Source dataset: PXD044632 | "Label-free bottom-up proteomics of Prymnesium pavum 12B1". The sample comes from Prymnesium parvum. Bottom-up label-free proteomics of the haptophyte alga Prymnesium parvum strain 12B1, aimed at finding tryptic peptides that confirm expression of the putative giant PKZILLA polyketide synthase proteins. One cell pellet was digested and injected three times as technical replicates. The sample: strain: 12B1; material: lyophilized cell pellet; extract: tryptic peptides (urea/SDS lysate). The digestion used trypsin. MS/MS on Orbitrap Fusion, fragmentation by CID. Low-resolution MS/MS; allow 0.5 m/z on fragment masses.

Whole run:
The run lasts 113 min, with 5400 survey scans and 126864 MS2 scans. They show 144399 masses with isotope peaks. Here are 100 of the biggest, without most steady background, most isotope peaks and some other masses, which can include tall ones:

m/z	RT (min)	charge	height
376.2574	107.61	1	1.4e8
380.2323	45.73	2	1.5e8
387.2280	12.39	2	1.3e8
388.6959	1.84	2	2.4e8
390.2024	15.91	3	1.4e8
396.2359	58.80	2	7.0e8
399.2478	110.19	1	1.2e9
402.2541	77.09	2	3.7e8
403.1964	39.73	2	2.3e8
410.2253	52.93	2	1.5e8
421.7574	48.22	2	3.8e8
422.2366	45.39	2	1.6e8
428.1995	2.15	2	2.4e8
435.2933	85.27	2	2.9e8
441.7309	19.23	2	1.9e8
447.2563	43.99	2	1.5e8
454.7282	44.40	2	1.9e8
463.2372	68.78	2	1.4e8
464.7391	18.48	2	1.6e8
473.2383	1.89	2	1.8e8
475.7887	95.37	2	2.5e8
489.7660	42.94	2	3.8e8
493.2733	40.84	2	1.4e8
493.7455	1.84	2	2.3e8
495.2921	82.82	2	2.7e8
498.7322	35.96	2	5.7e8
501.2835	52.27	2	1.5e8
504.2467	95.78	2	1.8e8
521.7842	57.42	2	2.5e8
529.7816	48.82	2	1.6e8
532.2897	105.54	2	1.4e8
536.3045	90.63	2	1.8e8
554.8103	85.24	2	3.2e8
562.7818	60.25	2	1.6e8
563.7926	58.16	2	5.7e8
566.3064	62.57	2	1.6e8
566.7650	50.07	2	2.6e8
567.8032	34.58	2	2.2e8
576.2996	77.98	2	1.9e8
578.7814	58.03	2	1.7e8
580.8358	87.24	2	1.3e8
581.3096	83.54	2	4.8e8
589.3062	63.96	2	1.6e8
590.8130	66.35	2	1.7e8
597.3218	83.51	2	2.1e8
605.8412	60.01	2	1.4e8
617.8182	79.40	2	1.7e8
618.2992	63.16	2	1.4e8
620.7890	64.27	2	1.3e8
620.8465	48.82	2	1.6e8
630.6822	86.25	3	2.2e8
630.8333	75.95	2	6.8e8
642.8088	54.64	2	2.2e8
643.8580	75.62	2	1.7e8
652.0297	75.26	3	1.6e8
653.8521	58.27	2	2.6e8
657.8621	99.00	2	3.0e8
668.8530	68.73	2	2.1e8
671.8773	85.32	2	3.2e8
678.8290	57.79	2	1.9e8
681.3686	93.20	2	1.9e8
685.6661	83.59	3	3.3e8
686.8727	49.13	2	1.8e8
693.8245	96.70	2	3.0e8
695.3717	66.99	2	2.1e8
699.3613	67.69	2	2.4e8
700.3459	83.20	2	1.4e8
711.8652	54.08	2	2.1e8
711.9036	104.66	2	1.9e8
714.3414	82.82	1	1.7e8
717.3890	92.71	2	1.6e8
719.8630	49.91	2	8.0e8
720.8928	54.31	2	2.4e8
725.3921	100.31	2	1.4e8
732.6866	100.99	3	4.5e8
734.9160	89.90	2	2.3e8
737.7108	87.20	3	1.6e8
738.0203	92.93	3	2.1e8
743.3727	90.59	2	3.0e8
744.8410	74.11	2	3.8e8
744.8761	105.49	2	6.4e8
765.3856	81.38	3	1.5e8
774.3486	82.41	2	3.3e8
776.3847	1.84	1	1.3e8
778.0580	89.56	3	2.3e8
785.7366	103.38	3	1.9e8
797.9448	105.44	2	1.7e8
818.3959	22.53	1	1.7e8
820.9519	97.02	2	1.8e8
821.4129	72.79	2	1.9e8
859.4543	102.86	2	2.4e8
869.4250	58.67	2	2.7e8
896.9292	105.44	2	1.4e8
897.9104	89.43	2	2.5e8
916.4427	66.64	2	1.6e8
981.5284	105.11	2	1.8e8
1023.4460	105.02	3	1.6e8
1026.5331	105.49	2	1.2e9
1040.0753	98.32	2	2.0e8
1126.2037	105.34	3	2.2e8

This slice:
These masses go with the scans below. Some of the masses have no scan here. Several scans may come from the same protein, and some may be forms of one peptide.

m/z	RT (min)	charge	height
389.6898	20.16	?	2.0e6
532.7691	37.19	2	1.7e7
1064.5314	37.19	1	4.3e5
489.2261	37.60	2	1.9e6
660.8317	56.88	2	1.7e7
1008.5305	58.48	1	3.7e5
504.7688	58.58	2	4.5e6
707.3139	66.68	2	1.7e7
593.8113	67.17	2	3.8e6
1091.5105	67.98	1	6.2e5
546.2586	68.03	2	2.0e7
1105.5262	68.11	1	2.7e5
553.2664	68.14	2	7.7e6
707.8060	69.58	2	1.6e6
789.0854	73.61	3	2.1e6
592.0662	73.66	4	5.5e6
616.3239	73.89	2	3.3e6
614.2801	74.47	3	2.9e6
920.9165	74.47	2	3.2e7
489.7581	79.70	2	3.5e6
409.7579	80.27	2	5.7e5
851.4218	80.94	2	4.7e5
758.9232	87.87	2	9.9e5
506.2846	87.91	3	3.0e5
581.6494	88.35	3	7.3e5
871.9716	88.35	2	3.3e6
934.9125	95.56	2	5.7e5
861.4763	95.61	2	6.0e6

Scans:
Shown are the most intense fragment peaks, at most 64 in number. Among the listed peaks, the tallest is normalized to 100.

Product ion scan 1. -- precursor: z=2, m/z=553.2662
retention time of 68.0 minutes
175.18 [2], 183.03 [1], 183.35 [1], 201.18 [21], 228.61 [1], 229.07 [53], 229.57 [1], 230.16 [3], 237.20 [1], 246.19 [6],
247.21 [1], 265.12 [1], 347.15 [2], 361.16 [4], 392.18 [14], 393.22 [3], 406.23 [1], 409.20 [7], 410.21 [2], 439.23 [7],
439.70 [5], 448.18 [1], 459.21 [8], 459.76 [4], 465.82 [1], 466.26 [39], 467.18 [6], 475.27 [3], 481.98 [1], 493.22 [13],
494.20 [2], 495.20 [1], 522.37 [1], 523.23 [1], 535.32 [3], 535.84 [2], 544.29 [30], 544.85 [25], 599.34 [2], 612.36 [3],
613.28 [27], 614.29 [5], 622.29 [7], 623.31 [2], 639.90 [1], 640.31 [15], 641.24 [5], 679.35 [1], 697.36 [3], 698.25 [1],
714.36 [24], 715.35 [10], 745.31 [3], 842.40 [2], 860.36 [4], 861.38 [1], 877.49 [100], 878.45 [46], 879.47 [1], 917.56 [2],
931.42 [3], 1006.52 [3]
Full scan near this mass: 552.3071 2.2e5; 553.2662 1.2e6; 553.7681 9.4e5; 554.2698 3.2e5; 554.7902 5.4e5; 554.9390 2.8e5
Peak assignments:
y1 175.18
a2 201.18
b2 229.07
y2 246.19
b3 392.18
b3 M+1 393.22
y3 409.20
y3 M+1 410.21
y7²⁺ 439.23
y4 466.26
y4 M+1 467.18
b4-H2O 475.27
b4 493.22
b4 M+1 494.20
p-H2O²⁺ 544.29
a5 612.36
y5 613.28
y5 M+1 614.29
b5-H2O 622.29
b5-H2O M+1 623.31
b5 640.31
b5 M+1 641.24
y6 714.36
y6 M+1 715.35
y7 877.49
y7 M+1 878.45
b8 931.42
y8 1006.52
Possible identities:
- VEYTFGYAR, high

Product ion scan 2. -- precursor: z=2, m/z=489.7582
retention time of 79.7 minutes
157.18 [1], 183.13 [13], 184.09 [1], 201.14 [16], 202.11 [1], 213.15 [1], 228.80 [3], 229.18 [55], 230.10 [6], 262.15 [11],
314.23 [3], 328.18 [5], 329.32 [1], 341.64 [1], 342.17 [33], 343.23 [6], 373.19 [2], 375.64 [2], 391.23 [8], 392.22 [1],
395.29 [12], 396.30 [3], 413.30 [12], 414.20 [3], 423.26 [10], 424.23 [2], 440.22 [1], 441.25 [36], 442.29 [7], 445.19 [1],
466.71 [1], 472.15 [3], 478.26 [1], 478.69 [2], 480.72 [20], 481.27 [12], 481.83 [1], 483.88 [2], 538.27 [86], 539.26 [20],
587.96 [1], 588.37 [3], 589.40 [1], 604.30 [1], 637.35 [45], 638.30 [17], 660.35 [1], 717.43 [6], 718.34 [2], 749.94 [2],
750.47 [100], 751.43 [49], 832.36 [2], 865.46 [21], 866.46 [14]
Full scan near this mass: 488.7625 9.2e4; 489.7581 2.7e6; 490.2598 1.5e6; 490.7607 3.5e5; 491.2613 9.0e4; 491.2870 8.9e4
Peak assignments:
a2 201.14
b2 229.18
y2 262.15
a3 314.23
b3 342.17
y6²⁺ 375.64
y3 391.23
y3 M+1 392.22
a4 413.30
b4-H2O 423.26
b4-H2O M+1 424.23
b4 441.25
b4 M+1 442.29
p-H2O²⁺ 480.72
y4 538.27
y4 M+1 539.26
b5 588.37
b5 M+1 589.40
y5 637.35
y5 M+1 638.30
b6 717.43
b6 M+1 718.34
y6 750.47
y6 M+1 751.43
y7 865.46
y7 M+1 866.46
Possible identities:
- IDLVFEDK, high

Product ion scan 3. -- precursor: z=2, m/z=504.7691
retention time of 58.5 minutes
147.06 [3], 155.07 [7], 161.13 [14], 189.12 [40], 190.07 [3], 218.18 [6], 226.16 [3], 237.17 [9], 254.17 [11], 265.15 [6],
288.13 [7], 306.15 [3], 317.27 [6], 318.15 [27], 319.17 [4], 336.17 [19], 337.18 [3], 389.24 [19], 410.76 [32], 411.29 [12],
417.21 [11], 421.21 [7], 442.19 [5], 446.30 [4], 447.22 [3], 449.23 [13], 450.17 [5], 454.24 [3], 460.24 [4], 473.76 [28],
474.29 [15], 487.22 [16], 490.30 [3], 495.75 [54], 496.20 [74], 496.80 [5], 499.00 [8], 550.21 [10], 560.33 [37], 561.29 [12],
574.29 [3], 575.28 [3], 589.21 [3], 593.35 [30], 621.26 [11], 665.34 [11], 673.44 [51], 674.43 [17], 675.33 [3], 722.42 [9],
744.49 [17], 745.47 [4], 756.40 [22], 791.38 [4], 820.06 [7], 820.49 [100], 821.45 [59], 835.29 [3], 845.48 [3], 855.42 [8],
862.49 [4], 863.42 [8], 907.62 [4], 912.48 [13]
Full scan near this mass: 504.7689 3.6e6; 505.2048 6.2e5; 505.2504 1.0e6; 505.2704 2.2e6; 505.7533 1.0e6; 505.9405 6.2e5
Peak assignments:
y1 147.06
a2 161.13
b2 189.12
y2 218.18
y3 317.27
b3-H2O 318.15
b3 336.17
y7²⁺ 410.76
y4 446.30
b4 449.23
b4 M+1 450.17
y8²⁺ 454.24
p-H2O²⁺ 496.20
y5 560.33
y5 M+1 561.29
y6 673.44
y6 M+1 674.43
b7 791.38
y7 820.49
y7 M+1 821.45
b8-NH3 845.48
b8 862.49
y8 907.62
Possible identities:
- TSFINEVAK, high

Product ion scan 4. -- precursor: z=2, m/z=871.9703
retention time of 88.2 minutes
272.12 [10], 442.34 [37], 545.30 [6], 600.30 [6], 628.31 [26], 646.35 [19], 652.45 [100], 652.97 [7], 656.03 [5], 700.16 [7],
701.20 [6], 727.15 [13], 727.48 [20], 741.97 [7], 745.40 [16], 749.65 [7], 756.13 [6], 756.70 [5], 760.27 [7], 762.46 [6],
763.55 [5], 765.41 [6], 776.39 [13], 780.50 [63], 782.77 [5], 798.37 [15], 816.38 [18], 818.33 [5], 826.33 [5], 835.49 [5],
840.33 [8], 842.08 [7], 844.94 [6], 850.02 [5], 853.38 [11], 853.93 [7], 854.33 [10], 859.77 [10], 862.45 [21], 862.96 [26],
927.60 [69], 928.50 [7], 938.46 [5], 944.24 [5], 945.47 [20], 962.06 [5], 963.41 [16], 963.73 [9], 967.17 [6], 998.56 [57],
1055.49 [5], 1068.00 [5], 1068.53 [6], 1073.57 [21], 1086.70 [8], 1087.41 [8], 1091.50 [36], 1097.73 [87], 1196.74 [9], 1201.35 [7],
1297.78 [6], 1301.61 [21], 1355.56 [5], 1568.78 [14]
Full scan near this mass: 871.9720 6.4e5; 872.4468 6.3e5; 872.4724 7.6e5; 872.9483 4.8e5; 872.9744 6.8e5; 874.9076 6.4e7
Peak assignments:
y4 442.34
b6-H2O 628.31
b6 646.35
y6 652.45
b7-H2O 727.48
b7 745.40
y7-H2O 762.46
y7 780.50
b8-H2O 798.37
b8 816.38
p-H2O²⁺ 862.96
y8 927.60
y8 M+1 928.50
b9-H2O 945.47
b9 963.41
y9 998.56
b10-H2O 1073.57
b10 1091.50
y10 1097.73
y11 1196.74
y12 1297.78
b12 1301.61
b15 1568.78
Possible identities:
- TESQTVVAFQPLPAVR, high

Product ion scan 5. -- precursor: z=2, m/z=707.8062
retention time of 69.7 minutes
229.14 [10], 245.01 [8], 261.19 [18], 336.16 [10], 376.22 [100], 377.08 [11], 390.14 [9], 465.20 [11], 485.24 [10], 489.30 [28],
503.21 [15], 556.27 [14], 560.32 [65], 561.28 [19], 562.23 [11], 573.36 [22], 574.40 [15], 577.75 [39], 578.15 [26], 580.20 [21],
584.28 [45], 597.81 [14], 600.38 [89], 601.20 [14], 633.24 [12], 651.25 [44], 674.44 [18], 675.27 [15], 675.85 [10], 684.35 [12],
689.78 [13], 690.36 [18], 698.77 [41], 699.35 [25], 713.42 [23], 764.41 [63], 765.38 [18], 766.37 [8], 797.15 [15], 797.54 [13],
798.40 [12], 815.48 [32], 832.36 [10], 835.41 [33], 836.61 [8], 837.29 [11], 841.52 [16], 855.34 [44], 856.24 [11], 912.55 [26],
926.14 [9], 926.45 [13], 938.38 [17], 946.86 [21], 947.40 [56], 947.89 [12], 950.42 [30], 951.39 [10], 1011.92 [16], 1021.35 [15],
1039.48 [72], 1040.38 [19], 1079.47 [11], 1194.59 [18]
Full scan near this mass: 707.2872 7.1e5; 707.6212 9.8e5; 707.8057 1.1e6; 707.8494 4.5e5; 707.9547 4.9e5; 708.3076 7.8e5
Peak assignments:
y3 261.19
b3 336.16
y4 376.22
y4 M+1 377.08
b4 465.20
y5 489.30
y6 560.32
y6 M+1 561.28
b5 580.20
y12²⁺ 597.81
b6-H2O 633.24
b6 651.25
y7-NH3 or b7-H2O 690.36
p-H2O²⁺ 698.77
y8 764.41
y8 M+1 765.38
y9 835.41
b8-H2O 837.29
b8 855.34
b8 M+1 856.24
b9 926.45
y10 950.42
y10 M+1 951.39
b10 1039.48
b10 M+1 1040.38
y11 1079.47
y12 1194.59
Possible identities:
- GYDEDAGFAIN(+0.98)GGK, high

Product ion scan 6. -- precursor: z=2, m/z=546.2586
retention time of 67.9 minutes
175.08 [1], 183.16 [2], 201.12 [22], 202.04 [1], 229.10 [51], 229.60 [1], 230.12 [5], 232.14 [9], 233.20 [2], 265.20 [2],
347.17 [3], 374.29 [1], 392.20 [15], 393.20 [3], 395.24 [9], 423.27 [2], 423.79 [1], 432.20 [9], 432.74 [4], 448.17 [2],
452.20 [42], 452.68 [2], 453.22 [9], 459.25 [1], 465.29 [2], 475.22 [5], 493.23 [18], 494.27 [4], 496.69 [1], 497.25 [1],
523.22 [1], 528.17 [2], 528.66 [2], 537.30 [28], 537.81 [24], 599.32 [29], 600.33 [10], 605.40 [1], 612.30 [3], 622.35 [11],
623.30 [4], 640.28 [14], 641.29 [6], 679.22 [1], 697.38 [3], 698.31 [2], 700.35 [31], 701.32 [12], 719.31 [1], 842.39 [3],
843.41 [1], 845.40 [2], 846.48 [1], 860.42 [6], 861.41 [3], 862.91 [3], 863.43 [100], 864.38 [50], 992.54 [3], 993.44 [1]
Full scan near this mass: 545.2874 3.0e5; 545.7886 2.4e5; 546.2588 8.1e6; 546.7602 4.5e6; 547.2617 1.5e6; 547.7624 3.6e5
Peak assignments:
y1 175.08
a2 201.12
b2 229.10
y2 232.14
b3 392.20
b3 M+1 393.20
y3 395.24
y7²⁺ 432.20
y4 452.20
b4-H2O 475.22
b4 493.23
b4 M+1 494.27
p-H2O²⁺ 537.30
y5 599.32
y5 M+1 600.33
a5 612.30
b5-H2O 622.35
b5 640.28
b5 M+1 641.29
b6 697.38
b6 M+1 698.31
y6 700.35
y6 M+1 701.32
b7-H2O 842.39
b7-H2O M+1 843.41
b7 860.42
b7 M+1 861.41
y7 863.43
y7 M+1 864.38
y8 992.54
y8 M+1 993.44
Possible identities:
- VEYTFGYGR, high

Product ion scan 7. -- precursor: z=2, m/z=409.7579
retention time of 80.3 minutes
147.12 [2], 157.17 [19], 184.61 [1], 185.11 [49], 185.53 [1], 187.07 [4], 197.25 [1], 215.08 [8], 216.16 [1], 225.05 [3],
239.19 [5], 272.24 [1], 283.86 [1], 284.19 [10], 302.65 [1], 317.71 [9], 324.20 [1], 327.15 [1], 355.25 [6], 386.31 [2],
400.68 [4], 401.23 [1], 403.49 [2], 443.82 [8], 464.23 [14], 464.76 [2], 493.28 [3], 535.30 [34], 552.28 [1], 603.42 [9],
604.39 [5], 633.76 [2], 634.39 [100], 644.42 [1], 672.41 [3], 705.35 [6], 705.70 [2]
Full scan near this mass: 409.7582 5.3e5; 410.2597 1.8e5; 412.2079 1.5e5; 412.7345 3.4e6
Peak assignments:
y1 147.12
a2 157.17
b2 185.11
b3 284.19
y6²⁺ 317.71
b4 355.25
p-H2O²⁺ 400.68
y4 464.23
y5 535.30
y6 634.39
b7 672.41
y7 705.35
Possible identities:
- LAVAGFLK, high

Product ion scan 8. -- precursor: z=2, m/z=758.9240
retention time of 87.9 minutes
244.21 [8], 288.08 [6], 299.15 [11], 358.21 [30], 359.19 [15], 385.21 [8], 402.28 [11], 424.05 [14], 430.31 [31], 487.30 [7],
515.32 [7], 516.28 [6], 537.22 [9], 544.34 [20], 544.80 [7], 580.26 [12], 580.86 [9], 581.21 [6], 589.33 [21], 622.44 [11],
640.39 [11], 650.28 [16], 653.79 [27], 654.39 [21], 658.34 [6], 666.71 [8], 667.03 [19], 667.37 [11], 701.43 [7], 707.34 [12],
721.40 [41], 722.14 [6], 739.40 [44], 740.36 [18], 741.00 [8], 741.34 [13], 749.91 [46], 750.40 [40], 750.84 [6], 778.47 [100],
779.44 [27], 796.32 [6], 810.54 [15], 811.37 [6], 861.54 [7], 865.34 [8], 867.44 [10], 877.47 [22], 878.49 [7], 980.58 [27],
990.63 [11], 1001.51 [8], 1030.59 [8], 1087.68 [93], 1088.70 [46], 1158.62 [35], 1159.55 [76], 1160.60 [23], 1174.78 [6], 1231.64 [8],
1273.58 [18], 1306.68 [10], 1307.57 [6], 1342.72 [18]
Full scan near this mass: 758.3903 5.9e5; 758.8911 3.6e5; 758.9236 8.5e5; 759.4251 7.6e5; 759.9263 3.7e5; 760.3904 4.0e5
Peak assignments:
y2 288.08
y3 359.19
a5 402.28
b5 430.31
y4 487.30
y10²⁺ 544.34
b7-H2O 622.44
b7 640.39
y5 650.28
y13²⁺ 667.03
y6 721.40
b8 739.40
b8 M+1 740.36
p-H2O²⁺ 749.91
y7 778.47
y7 M+1 779.44
b9 796.32
b10 867.44
y8 877.47
y8 M+1 878.49
y9 990.63
b11 1030.59
y10 1087.68
y10 M+1 1088.70
b12 1158.62
y11 1174.78
y12 1231.64
b14 1342.72
Possible identities:
- AITGSPLVGAYQAIR, high

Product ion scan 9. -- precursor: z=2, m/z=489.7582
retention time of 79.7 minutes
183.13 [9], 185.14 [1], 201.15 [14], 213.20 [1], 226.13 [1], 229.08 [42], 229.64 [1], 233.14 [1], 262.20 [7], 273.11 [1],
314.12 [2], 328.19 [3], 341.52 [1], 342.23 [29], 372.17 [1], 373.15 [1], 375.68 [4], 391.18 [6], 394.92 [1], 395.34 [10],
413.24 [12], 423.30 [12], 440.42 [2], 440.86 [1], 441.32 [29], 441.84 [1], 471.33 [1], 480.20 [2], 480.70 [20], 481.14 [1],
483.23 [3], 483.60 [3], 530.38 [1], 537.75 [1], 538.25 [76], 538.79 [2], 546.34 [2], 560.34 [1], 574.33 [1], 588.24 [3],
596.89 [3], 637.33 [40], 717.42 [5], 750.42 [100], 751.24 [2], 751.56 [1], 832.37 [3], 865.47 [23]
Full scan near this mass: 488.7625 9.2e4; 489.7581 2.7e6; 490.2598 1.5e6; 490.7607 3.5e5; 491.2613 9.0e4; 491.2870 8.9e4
The same precursor as scan 2 and at about the same time. Recurring here: that scan's b6, y2, y3, y4, y5, y6, y6²⁺ and y7.
Peak assignments:
a2 201.15
b2 229.08
y2 262.20
b3 342.23
y6²⁺ 375.68
y3 391.18
a4 413.24
b4-H2O 423.30
b4 441.32
p-H2O²⁺ 480.70
y4 538.25
b5 588.24
y5 637.33
b6 717.42
y6 750.42
y6 M+1 751.24
b7 832.37
y7 865.47
Possible identities:
- IDLVFEDK, high

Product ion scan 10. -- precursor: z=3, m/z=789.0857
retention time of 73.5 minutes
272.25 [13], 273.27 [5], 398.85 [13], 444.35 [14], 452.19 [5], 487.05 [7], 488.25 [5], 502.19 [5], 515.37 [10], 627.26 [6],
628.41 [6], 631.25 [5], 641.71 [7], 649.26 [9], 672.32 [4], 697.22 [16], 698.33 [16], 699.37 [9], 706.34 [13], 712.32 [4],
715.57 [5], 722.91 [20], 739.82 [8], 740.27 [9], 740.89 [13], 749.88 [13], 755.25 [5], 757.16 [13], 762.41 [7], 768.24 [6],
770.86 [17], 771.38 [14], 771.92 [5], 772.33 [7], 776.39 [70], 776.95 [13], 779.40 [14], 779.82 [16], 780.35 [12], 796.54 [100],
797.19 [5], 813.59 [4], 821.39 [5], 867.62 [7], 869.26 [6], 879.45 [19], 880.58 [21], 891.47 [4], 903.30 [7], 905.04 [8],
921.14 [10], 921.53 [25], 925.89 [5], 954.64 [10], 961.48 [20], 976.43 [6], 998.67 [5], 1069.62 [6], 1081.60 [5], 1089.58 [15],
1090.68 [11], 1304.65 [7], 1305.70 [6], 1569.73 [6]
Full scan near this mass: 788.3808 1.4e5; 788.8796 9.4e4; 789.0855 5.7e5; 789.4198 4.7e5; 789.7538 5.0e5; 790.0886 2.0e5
Peak assignments:
y8²⁺ 398.85
y4 444.35
y5 515.37
y6 628.41
b12²⁺ 706.34
y14²⁺ 722.91
b13²⁺ 749.88
b14-H2O²⁺ 776.39
y8-NH3 779.40
y8 796.54
y9 867.62
b8 921.53
b17²⁺ 925.89
y10 954.64
b18²⁺ 961.48
b14 1569.73
Possible identities:
- IFLHHSSVPYTESAPALAPVTK, fairly high

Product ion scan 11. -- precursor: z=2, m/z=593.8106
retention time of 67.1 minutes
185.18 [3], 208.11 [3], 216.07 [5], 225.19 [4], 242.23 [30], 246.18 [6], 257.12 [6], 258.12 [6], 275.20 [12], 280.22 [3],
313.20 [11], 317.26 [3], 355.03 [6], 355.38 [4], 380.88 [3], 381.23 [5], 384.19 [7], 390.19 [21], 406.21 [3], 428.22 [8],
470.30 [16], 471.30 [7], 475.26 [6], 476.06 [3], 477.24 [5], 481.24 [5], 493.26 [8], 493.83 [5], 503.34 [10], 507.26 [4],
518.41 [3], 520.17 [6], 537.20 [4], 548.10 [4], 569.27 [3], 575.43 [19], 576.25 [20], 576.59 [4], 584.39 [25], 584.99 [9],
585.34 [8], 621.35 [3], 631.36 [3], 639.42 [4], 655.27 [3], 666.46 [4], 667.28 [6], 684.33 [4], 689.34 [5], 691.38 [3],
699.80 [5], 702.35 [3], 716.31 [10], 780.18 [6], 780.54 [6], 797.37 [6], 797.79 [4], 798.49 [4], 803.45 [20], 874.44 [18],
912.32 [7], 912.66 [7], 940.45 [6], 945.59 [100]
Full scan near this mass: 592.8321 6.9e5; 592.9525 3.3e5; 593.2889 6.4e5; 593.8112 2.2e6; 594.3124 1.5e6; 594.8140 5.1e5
Peak assignments:
b2-NH3 225.19
b2 242.23
y2-NH3 258.12
y2 275.20
b3 313.20
b4 384.19
y3 390.19
a5 470.30
b5-NH3 481.24
y4 503.34
p-H2O²⁺ 584.99
b6-NH3 667.28
b6 684.33
y5 689.34
b7 797.37
y6 803.45
y7 874.44
y8 945.59
Possible identities:
- LQAANWIDQK, high

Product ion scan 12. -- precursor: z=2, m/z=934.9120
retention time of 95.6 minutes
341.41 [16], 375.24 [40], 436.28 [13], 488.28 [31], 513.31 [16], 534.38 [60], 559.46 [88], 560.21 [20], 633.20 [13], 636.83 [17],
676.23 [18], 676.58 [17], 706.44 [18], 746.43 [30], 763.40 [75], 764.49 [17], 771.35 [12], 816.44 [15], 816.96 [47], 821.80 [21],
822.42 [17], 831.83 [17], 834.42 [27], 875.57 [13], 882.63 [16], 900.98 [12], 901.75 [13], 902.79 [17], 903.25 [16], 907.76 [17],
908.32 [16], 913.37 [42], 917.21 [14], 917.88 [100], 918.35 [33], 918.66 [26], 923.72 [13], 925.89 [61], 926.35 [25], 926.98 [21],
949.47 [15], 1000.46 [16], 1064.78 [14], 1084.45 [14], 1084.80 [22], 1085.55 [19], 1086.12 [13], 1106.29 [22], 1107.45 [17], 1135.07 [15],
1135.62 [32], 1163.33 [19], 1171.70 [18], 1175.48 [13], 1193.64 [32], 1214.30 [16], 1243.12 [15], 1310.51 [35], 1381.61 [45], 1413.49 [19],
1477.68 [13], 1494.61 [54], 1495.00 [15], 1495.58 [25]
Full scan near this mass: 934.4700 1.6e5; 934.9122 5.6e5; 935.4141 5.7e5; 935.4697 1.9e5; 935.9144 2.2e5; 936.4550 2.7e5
Peak assignments:
y4 375.24
y5 488.28
b5 513.31
y6 559.46
b6 676.23
y7 706.44
y8 763.40
y9-H2O 816.44
y16²⁺ 821.80
y9 834.42
b8-NH3 903.25
p-H2O²⁺ 925.89
y10 949.47
b10 1106.29
b10 M+1 1107.45
b11 1163.33
y12-H2O 1175.48
y12 1193.64
b12 1310.51
b13 1381.61
y14 1413.49
b14-NH3 1477.68
b14 1494.61
Possible identities:
- (+27.99)-VVDNGYDEDAGFAINGGK, fairly high

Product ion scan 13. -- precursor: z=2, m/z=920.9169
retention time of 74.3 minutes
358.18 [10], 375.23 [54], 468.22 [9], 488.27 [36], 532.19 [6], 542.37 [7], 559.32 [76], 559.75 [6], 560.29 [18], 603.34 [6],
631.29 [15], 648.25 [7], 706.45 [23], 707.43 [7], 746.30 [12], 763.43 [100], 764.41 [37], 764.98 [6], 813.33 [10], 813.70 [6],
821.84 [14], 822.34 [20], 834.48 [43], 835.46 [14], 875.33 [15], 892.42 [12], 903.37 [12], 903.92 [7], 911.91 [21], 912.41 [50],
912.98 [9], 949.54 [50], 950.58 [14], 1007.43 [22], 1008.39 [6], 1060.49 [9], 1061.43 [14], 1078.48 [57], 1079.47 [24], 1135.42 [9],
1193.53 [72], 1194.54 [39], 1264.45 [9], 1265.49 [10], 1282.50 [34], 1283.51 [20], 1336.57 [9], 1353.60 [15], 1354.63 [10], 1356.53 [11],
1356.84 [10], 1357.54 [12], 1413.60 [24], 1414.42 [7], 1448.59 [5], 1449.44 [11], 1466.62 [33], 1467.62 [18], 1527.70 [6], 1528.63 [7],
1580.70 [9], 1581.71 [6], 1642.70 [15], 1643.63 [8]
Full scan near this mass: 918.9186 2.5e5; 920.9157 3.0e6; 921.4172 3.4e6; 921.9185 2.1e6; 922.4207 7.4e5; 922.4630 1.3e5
Against scan 12, this peptide measures about 27.99 Da lighter. The peaks in common include scan 12's y5, y6, y7, y8, y9, y10, y12 and y14. Moved by the same mass: scan 12's b6 to 648.25, b11 to 1135.42, b12 to 1282.50, b13 to 1353.60, b14 to 1466.62.
Peak assignments:
y4-NH3 358.18
y4 375.23
b5-NH3 468.22
y5 488.27
y6-NH3 542.37
y6 559.32
b6-NH3 631.29
b6 648.25
y7 706.45
b7-NH3 746.30
y8 763.43
y8 M+1 764.41
y16²⁺ 822.34
y9 834.48
y9 M+1 835.46
b8-NH3 875.33
b8 892.42
p-H2O²⁺ 912.41
y10 949.54
y10 M+1 950.58
b9 1007.43
b9 M+1 1008.39
y11-H2O or b10-H2O 1060.49
b10-NH3 1061.43
y11 or b10 1078.48
b11 1135.42
y12 1193.53
y12 M+1 1194.54
b12-H2O 1264.45
b12-NH3 1265.49
b12 1282.50
b12 M+1 1283.51
b13-NH3 1336.57
b13 1353.60
b13 M+1 1354.63
y13 1356.53
y14 1413.60
y14 M+1 1414.42
b14-H2O 1448.59
b14 1466.62
b14 M+1 1467.62
y15 1527.70
y15 M+1 1528.63
b15 1580.70
b15 M+1 1581.71
y16 1642.70
y16 M+1 1643.63
Possible identities:
- VVDNGYDEDAGFAINGGK, high

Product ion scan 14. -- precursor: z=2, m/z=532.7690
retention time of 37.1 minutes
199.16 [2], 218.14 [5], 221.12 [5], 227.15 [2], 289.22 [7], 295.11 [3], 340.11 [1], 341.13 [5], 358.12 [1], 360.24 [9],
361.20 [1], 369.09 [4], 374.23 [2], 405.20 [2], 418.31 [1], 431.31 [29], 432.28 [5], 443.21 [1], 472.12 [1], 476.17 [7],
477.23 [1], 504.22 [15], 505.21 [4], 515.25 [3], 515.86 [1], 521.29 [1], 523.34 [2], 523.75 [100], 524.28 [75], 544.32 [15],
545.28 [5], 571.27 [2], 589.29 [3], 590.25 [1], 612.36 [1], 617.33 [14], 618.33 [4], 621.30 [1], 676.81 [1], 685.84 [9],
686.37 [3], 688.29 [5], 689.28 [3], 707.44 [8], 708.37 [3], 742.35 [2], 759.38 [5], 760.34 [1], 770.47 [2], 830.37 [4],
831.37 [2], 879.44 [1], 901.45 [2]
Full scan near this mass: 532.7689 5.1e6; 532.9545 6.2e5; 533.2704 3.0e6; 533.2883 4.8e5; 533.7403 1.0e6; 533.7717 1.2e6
Peak assignments:
y2 218.14
y3 289.22
b4-NH3 341.13
y4 360.24
y4 M+1 361.20
y5 431.31
y5 M+1 432.28
b5-NH3 504.22
b5-NH3 M+1 505.21
p-H2O²⁺ 523.75
y6 544.32
y6 M+1 545.28
b6-NH3 617.33
b6-NH3 M+1 618.33
b7-NH3 688.29
b7-NH3 M+1 689.28
y7 707.44
y7 M+1 708.37
b8-NH3 759.38
b8-NH3 M+1 760.34
b9-NH3 830.37
b9-NH3 M+1 831.37
Possible identities:
- QGGDYIAAAAK, high

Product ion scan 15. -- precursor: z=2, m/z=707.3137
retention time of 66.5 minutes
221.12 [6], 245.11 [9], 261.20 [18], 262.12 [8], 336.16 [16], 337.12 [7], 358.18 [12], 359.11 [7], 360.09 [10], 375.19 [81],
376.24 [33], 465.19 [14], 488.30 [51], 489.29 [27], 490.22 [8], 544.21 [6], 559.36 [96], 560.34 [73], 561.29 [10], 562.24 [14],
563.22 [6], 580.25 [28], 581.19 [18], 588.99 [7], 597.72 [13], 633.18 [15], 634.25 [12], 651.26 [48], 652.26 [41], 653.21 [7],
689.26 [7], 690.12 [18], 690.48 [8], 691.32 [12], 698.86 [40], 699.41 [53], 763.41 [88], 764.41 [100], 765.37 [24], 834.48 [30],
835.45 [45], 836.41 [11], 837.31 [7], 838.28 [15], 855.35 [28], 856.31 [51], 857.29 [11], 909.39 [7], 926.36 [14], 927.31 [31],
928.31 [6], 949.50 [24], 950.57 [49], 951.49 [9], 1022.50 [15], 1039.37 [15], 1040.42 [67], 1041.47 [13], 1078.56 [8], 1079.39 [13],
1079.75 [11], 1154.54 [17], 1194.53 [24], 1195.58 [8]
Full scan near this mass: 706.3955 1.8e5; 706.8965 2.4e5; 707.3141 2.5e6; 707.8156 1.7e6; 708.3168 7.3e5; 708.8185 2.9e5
Against scan 5, this peptide measures about 0.98 Da lighter. Shared peaks include that scan's b3, b4, b5, b6, b8, b9, b10 and y3.
Peak assignments:
b2 221.12
y3 261.20
b3 336.16
y4-NH3 358.18
y4 375.19
b4 465.19
y5 488.30
y6 559.36
b5-H2O 562.24
b5 580.25
b6-H2O 633.18
b6 651.26
y7-NH3 689.26
y8 763.41
y9 834.48
b8 855.35
b9-NH3 909.39
b9 926.36
y10 949.50
b10 1039.37
y11 1078.56
Possible identities:
- GYDEDAGFAINGGK, high

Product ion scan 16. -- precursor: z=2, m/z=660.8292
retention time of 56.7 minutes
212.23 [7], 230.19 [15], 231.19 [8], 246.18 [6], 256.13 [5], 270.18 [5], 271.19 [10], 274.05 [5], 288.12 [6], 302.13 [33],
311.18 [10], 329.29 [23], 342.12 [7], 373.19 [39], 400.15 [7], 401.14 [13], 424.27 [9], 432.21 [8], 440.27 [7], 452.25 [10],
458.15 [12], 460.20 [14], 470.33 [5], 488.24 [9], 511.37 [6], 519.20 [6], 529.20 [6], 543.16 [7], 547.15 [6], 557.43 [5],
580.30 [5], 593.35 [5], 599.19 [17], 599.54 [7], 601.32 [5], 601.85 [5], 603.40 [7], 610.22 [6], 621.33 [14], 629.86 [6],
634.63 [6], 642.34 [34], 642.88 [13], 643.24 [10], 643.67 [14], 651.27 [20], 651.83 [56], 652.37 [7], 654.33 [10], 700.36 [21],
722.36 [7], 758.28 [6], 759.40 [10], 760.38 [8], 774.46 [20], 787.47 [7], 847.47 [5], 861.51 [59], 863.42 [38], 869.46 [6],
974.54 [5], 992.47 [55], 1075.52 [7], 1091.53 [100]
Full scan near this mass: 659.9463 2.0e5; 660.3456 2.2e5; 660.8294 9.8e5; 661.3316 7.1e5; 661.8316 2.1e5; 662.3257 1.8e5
Relative to scan 6, this peptide measures about 229.14 Da heavier. Shared peaks include that scan's y4, y5, y6, y7, y7²⁺ and y8. Moved by the same mass: scan 6's b2 to 458.15 (b4 here), b3 to 621.33 (b5 here), b4 to 722.36 (b6 here), b5 to 869.46 (b7 here).
Peak assignments:
b2-H2O 212.23
b2 230.19
b3-H2O 311.18
b3 329.29
y7²⁺ 432.21
b4-H2O 440.27
y4 452.25
b4 458.15
a5 593.35
y5 599.19
b5-H2O 603.40
b5 621.33
p-H2O²⁺ 651.83
y6 700.36
b6 722.36
y7 863.42
b7 869.46
y8-H2O 974.54
y8 992.47
y9 1091.53
Possible identities:
- TKVEYTFGYGR, high

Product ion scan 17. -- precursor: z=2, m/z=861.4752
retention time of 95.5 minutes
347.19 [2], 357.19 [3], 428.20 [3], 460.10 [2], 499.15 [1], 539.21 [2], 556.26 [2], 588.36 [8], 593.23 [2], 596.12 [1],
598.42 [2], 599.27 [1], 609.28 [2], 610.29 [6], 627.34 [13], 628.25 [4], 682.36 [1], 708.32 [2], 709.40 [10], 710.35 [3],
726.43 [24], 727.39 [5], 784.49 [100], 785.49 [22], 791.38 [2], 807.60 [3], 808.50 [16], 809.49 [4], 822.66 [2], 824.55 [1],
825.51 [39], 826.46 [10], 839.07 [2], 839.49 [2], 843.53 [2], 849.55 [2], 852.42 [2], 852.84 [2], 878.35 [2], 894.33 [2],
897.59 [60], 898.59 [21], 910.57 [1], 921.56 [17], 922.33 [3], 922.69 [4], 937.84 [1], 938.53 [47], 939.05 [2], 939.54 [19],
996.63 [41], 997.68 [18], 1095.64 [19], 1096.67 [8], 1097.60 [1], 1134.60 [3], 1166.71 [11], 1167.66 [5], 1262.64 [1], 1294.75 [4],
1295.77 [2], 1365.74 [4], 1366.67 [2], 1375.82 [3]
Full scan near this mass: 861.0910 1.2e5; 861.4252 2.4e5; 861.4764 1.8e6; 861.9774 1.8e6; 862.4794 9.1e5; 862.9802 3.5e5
Peak assignments:
y3 347.19
b3 357.19
b4 428.20
b5 556.26
y5 588.36
b6-H2O 609.28
b6-NH3 610.29
b6 627.34
b6 M+1 628.25
b7-NH3 709.40
b7-NH3 M+1 710.35
b7 726.43
b7 M+1 727.39
y7 784.49
y7 M+1 785.49
b8-H2O 807.60
b8-NH3 808.50
b8-NH3 M+1 809.49
b8 825.51
b8 M+1 826.46
y8 897.59
y8 M+1 898.59
b9-NH3 921.56
b9 938.53
y9 996.63
y9 M+1 997.68
y10 1095.64
y10 M+1 1096.67
b11 1134.60
y11 1166.71
y11 M+1 1167.66
y12 1294.75
y12 M+1 1295.77
y13 1365.74
y13 M+1 1366.67
b13 1375.82
Possible identities:
- NLEAQAVVLPVQLGDR, high

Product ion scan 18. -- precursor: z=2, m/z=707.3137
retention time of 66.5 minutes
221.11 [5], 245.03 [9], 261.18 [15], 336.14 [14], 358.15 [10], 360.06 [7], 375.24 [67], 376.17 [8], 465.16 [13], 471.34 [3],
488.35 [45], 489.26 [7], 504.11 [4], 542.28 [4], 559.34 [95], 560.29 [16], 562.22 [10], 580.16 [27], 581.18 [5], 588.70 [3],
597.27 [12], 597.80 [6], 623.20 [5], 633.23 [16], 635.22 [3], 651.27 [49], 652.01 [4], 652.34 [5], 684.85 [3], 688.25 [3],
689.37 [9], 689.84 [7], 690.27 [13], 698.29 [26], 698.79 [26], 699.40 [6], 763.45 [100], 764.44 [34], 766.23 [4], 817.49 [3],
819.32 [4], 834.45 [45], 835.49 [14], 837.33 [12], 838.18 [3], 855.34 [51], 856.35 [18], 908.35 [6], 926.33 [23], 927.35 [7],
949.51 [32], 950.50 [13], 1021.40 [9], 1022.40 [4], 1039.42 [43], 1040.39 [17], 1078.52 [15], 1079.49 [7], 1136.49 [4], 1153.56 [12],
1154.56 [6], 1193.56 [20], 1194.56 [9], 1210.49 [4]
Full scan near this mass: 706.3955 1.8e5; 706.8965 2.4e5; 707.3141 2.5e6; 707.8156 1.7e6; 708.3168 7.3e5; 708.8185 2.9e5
The same precursor as scan 15 and at about the same time. The peaks in common include scan 15's y3, y4, y5, y6, y8, y9, y10 and y11.
Peak assignments:
b2 221.11
y3 261.18
b3 336.14
y4-NH3 358.15
y4 375.24
y4 M+1 376.17
b4 465.16
y5-NH3 471.34
y5 488.35
y5 M+1 489.26
y6-NH3 542.28
y6 559.34
y6 M+1 560.29
b5-H2O 562.22
b5 580.16
b5 M+1 581.18
y12²⁺ 597.27
a6 623.20
b6-H2O 633.23
b6 651.27
y7-NH3 689.37
b7-H2O 690.27
p-H2O²⁺ 698.29
y8 763.45
y8 M+1 764.44
y9-NH3 817.49
y9 834.45
y9 M+1 835.49
b8-H2O 837.33
b8-H2O M+1 838.18
b8 855.34
b8 M+1 856.35
b9-H2O 908.35
b9 926.33
b9 M+1 927.35
y10 949.51
y10 M+1 950.50
b10-H2O 1021.40
b10-H2O M+1 1022.40
b10 1039.42
b10 M+1 1040.39
y11 1078.52
y11 M+1 1079.49
b11-NH3 1136.49
b11 1153.56
b11 M+1 1154.56
y12 1193.56
y12 M+1 1194.56
b12 1210.49
Possible identities:
- GYDEDAGFAINGGK, high

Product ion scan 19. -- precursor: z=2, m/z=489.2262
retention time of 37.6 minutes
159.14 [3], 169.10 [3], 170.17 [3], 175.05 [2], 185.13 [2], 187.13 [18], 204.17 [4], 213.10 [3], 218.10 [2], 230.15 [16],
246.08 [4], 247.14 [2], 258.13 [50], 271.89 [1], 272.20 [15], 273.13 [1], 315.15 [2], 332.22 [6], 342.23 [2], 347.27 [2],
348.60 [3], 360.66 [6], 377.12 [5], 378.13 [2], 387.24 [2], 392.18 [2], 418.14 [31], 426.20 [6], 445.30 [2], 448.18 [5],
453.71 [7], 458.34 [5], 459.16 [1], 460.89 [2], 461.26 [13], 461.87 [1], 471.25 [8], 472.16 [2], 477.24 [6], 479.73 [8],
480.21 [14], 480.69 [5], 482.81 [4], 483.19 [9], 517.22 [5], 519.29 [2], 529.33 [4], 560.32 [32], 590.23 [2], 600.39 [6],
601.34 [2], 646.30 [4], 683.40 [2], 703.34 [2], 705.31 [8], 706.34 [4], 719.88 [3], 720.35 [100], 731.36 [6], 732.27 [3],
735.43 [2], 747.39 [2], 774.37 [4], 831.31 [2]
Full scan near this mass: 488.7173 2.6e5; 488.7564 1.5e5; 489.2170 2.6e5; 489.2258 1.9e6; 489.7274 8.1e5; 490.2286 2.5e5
Peak assignments:
imm(W) 159.14
y2-NH3 187.13
y2 204.17
a2 230.15
b2 258.13
y3 332.22
y6²⁺ 360.66
b3 418.14
y7²⁺ 453.71
y4 461.26
p-H2O²⁺ 480.21
b4 517.22
y5 560.32
b5 646.30
y6-NH3 703.34
y6 720.35
b6 774.37
b7 831.31
Possible identities:
- AWC(+57.02)VEQGK, high

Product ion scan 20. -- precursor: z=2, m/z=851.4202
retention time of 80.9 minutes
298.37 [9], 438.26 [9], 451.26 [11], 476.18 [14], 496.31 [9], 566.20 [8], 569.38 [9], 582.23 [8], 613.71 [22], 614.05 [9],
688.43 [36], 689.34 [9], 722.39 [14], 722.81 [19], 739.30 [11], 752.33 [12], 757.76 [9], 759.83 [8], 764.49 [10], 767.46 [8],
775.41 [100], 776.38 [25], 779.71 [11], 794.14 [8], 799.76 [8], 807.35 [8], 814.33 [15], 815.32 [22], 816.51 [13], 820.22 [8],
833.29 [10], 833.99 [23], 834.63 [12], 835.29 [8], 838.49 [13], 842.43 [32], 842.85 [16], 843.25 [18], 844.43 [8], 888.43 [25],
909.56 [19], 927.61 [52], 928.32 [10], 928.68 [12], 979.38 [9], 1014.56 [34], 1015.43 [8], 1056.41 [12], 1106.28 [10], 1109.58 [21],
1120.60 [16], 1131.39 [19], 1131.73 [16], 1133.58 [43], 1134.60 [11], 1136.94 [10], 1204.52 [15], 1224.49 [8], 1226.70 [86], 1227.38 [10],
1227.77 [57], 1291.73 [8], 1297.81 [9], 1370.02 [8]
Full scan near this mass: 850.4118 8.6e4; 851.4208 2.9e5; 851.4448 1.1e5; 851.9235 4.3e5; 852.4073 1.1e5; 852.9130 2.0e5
Peak assignments:
b5 476.18
y11²⁺ 614.05
y6 688.43
y6 M+1 689.34
y7 775.41
y7 M+1 776.38
b8 814.33
p-H2O²⁺ 842.43
y8 888.43
b9-H2O 909.56
b9 927.61
b10 1014.56
b10 M+1 1015.43
y11 1226.70
y12 1297.81
Possible identities:
- SMGEAPQLLSPSEVTR, fairly high

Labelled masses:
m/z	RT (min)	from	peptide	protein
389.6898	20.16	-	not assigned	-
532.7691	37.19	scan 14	QGGDYIAAAAK	Uncharacterized protein (A0AB34IJH0)
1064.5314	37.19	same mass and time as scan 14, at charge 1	QGGDYIAAAAK	Uncharacterized protein (A0AB34IJH0)
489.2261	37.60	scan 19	AWC(+57.02)VEQGK	HNH nuclease domain-containing protein (A0AB34JIR8)
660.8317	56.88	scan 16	TKVEYTFGYGR	Uncharacterized protein (A0AB34IJH0)
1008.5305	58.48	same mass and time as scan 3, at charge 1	TSFINEVAK	HNH nuclease domain-containing protein (A0AB34JIR8)
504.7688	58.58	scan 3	TSFINEVAK	HNH nuclease domain-containing protein (A0AB34JIR8)
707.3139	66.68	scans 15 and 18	GYDEDAGFAINGGK	Uncharacterized protein (A0AB34IJH0)
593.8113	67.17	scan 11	LQAANWIDQK	HNH nuclease domain-containing protein (A0AB34JIR8)
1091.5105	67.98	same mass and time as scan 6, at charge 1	VEYTFGYGR	Uncharacterized protein (A0AB34IJH0)
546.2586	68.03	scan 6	VEYTFGYGR	Uncharacterized protein (A0AB34IJH0)
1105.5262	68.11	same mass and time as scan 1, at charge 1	VEYTFGYAR	Uncharacterized protein (A0AB34IJH0)
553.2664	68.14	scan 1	VEYTFGYAR	Uncharacterized protein (A0AB34IJH0)
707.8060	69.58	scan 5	GYDEDAGFAIN(+0.98)GGK	Uncharacterized protein (A0AB34IJH0)
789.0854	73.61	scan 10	IFLHHSSVPYTESAPALAPVTK	Uncharacterized protein (A0AB34IJH0)
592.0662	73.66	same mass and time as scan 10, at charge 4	IFLHHSSVPYTESAPALAPVTK	Uncharacterized protein (A0AB34IJH0)
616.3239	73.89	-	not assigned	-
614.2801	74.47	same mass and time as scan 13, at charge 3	VVDNGYDEDAGFAINGGK	Uncharacterized protein (A0AB34IJH0)
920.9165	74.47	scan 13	VVDNGYDEDAGFAINGGK	Uncharacterized protein (A0AB34IJH0)
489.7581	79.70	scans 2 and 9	IDLVFEDK	HNH nuclease domain-containing protein (A0AB34JIR8)
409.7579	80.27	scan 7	LAVAGFLK	Receptor ligand binding region domain-containing protein (A0AB34JYF9)
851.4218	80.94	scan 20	SMGEAPQLLSPSEVTR	Receptor ligand binding region domain-containing protein (A0AB34JYF9)
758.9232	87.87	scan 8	AITGSPLVGAYQAIR	Receptor ligand binding region domain-containing protein (A0AB34JYF9)
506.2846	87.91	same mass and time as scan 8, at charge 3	AITGSPLVGAYQAIR	Receptor ligand binding region domain-containing protein (A0AB34JYF9)
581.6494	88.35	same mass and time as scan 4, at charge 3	TESQTVVAFQPLPAVR	HNH nuclease domain-containing protein (A0AB34JIR8)
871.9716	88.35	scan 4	TESQTVVAFQPLPAVR	HNH nuclease domain-containing protein (A0AB34JIR8)
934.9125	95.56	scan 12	(+27.99)-VVDNGYDEDAGFAINGGK	Uncharacterized protein (A0AB34IJH0)
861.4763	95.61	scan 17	NLEAQAVVLPVQLGDR	HNH nuclease domain-containing protein (A0AB34JIR8)

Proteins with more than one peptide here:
- Scans 1, 5, 6, 10, 12, 13, 14, 15, 16 and 18: 7 peptides of Uncharacterized protein (AB1Y20_011558, A0AB34IJH0). These scans cover residues 472-489, 527-535, 543-564, 587-597 and 691-701 of its 720 residues.
- Scans 2, 3, 4, 9, 11, 17 and 19: 6 peptides of HNH nuclease domain-containing protein (AB1Y20_022739, A0AB34JIR8). These scans cover residues 159-166, 170-178, 339-354, 367-374, 381-396 and 500-509 of its 521 residues.
- Scans 7, 8 and 20: 3 peptides of Receptor ligand binding region domain-containing protein (AB1Y20_016052, A0AB34JYF9). These scans cover residues 11-25, 1863-1870 and 2159-2174 of its 2622 residues.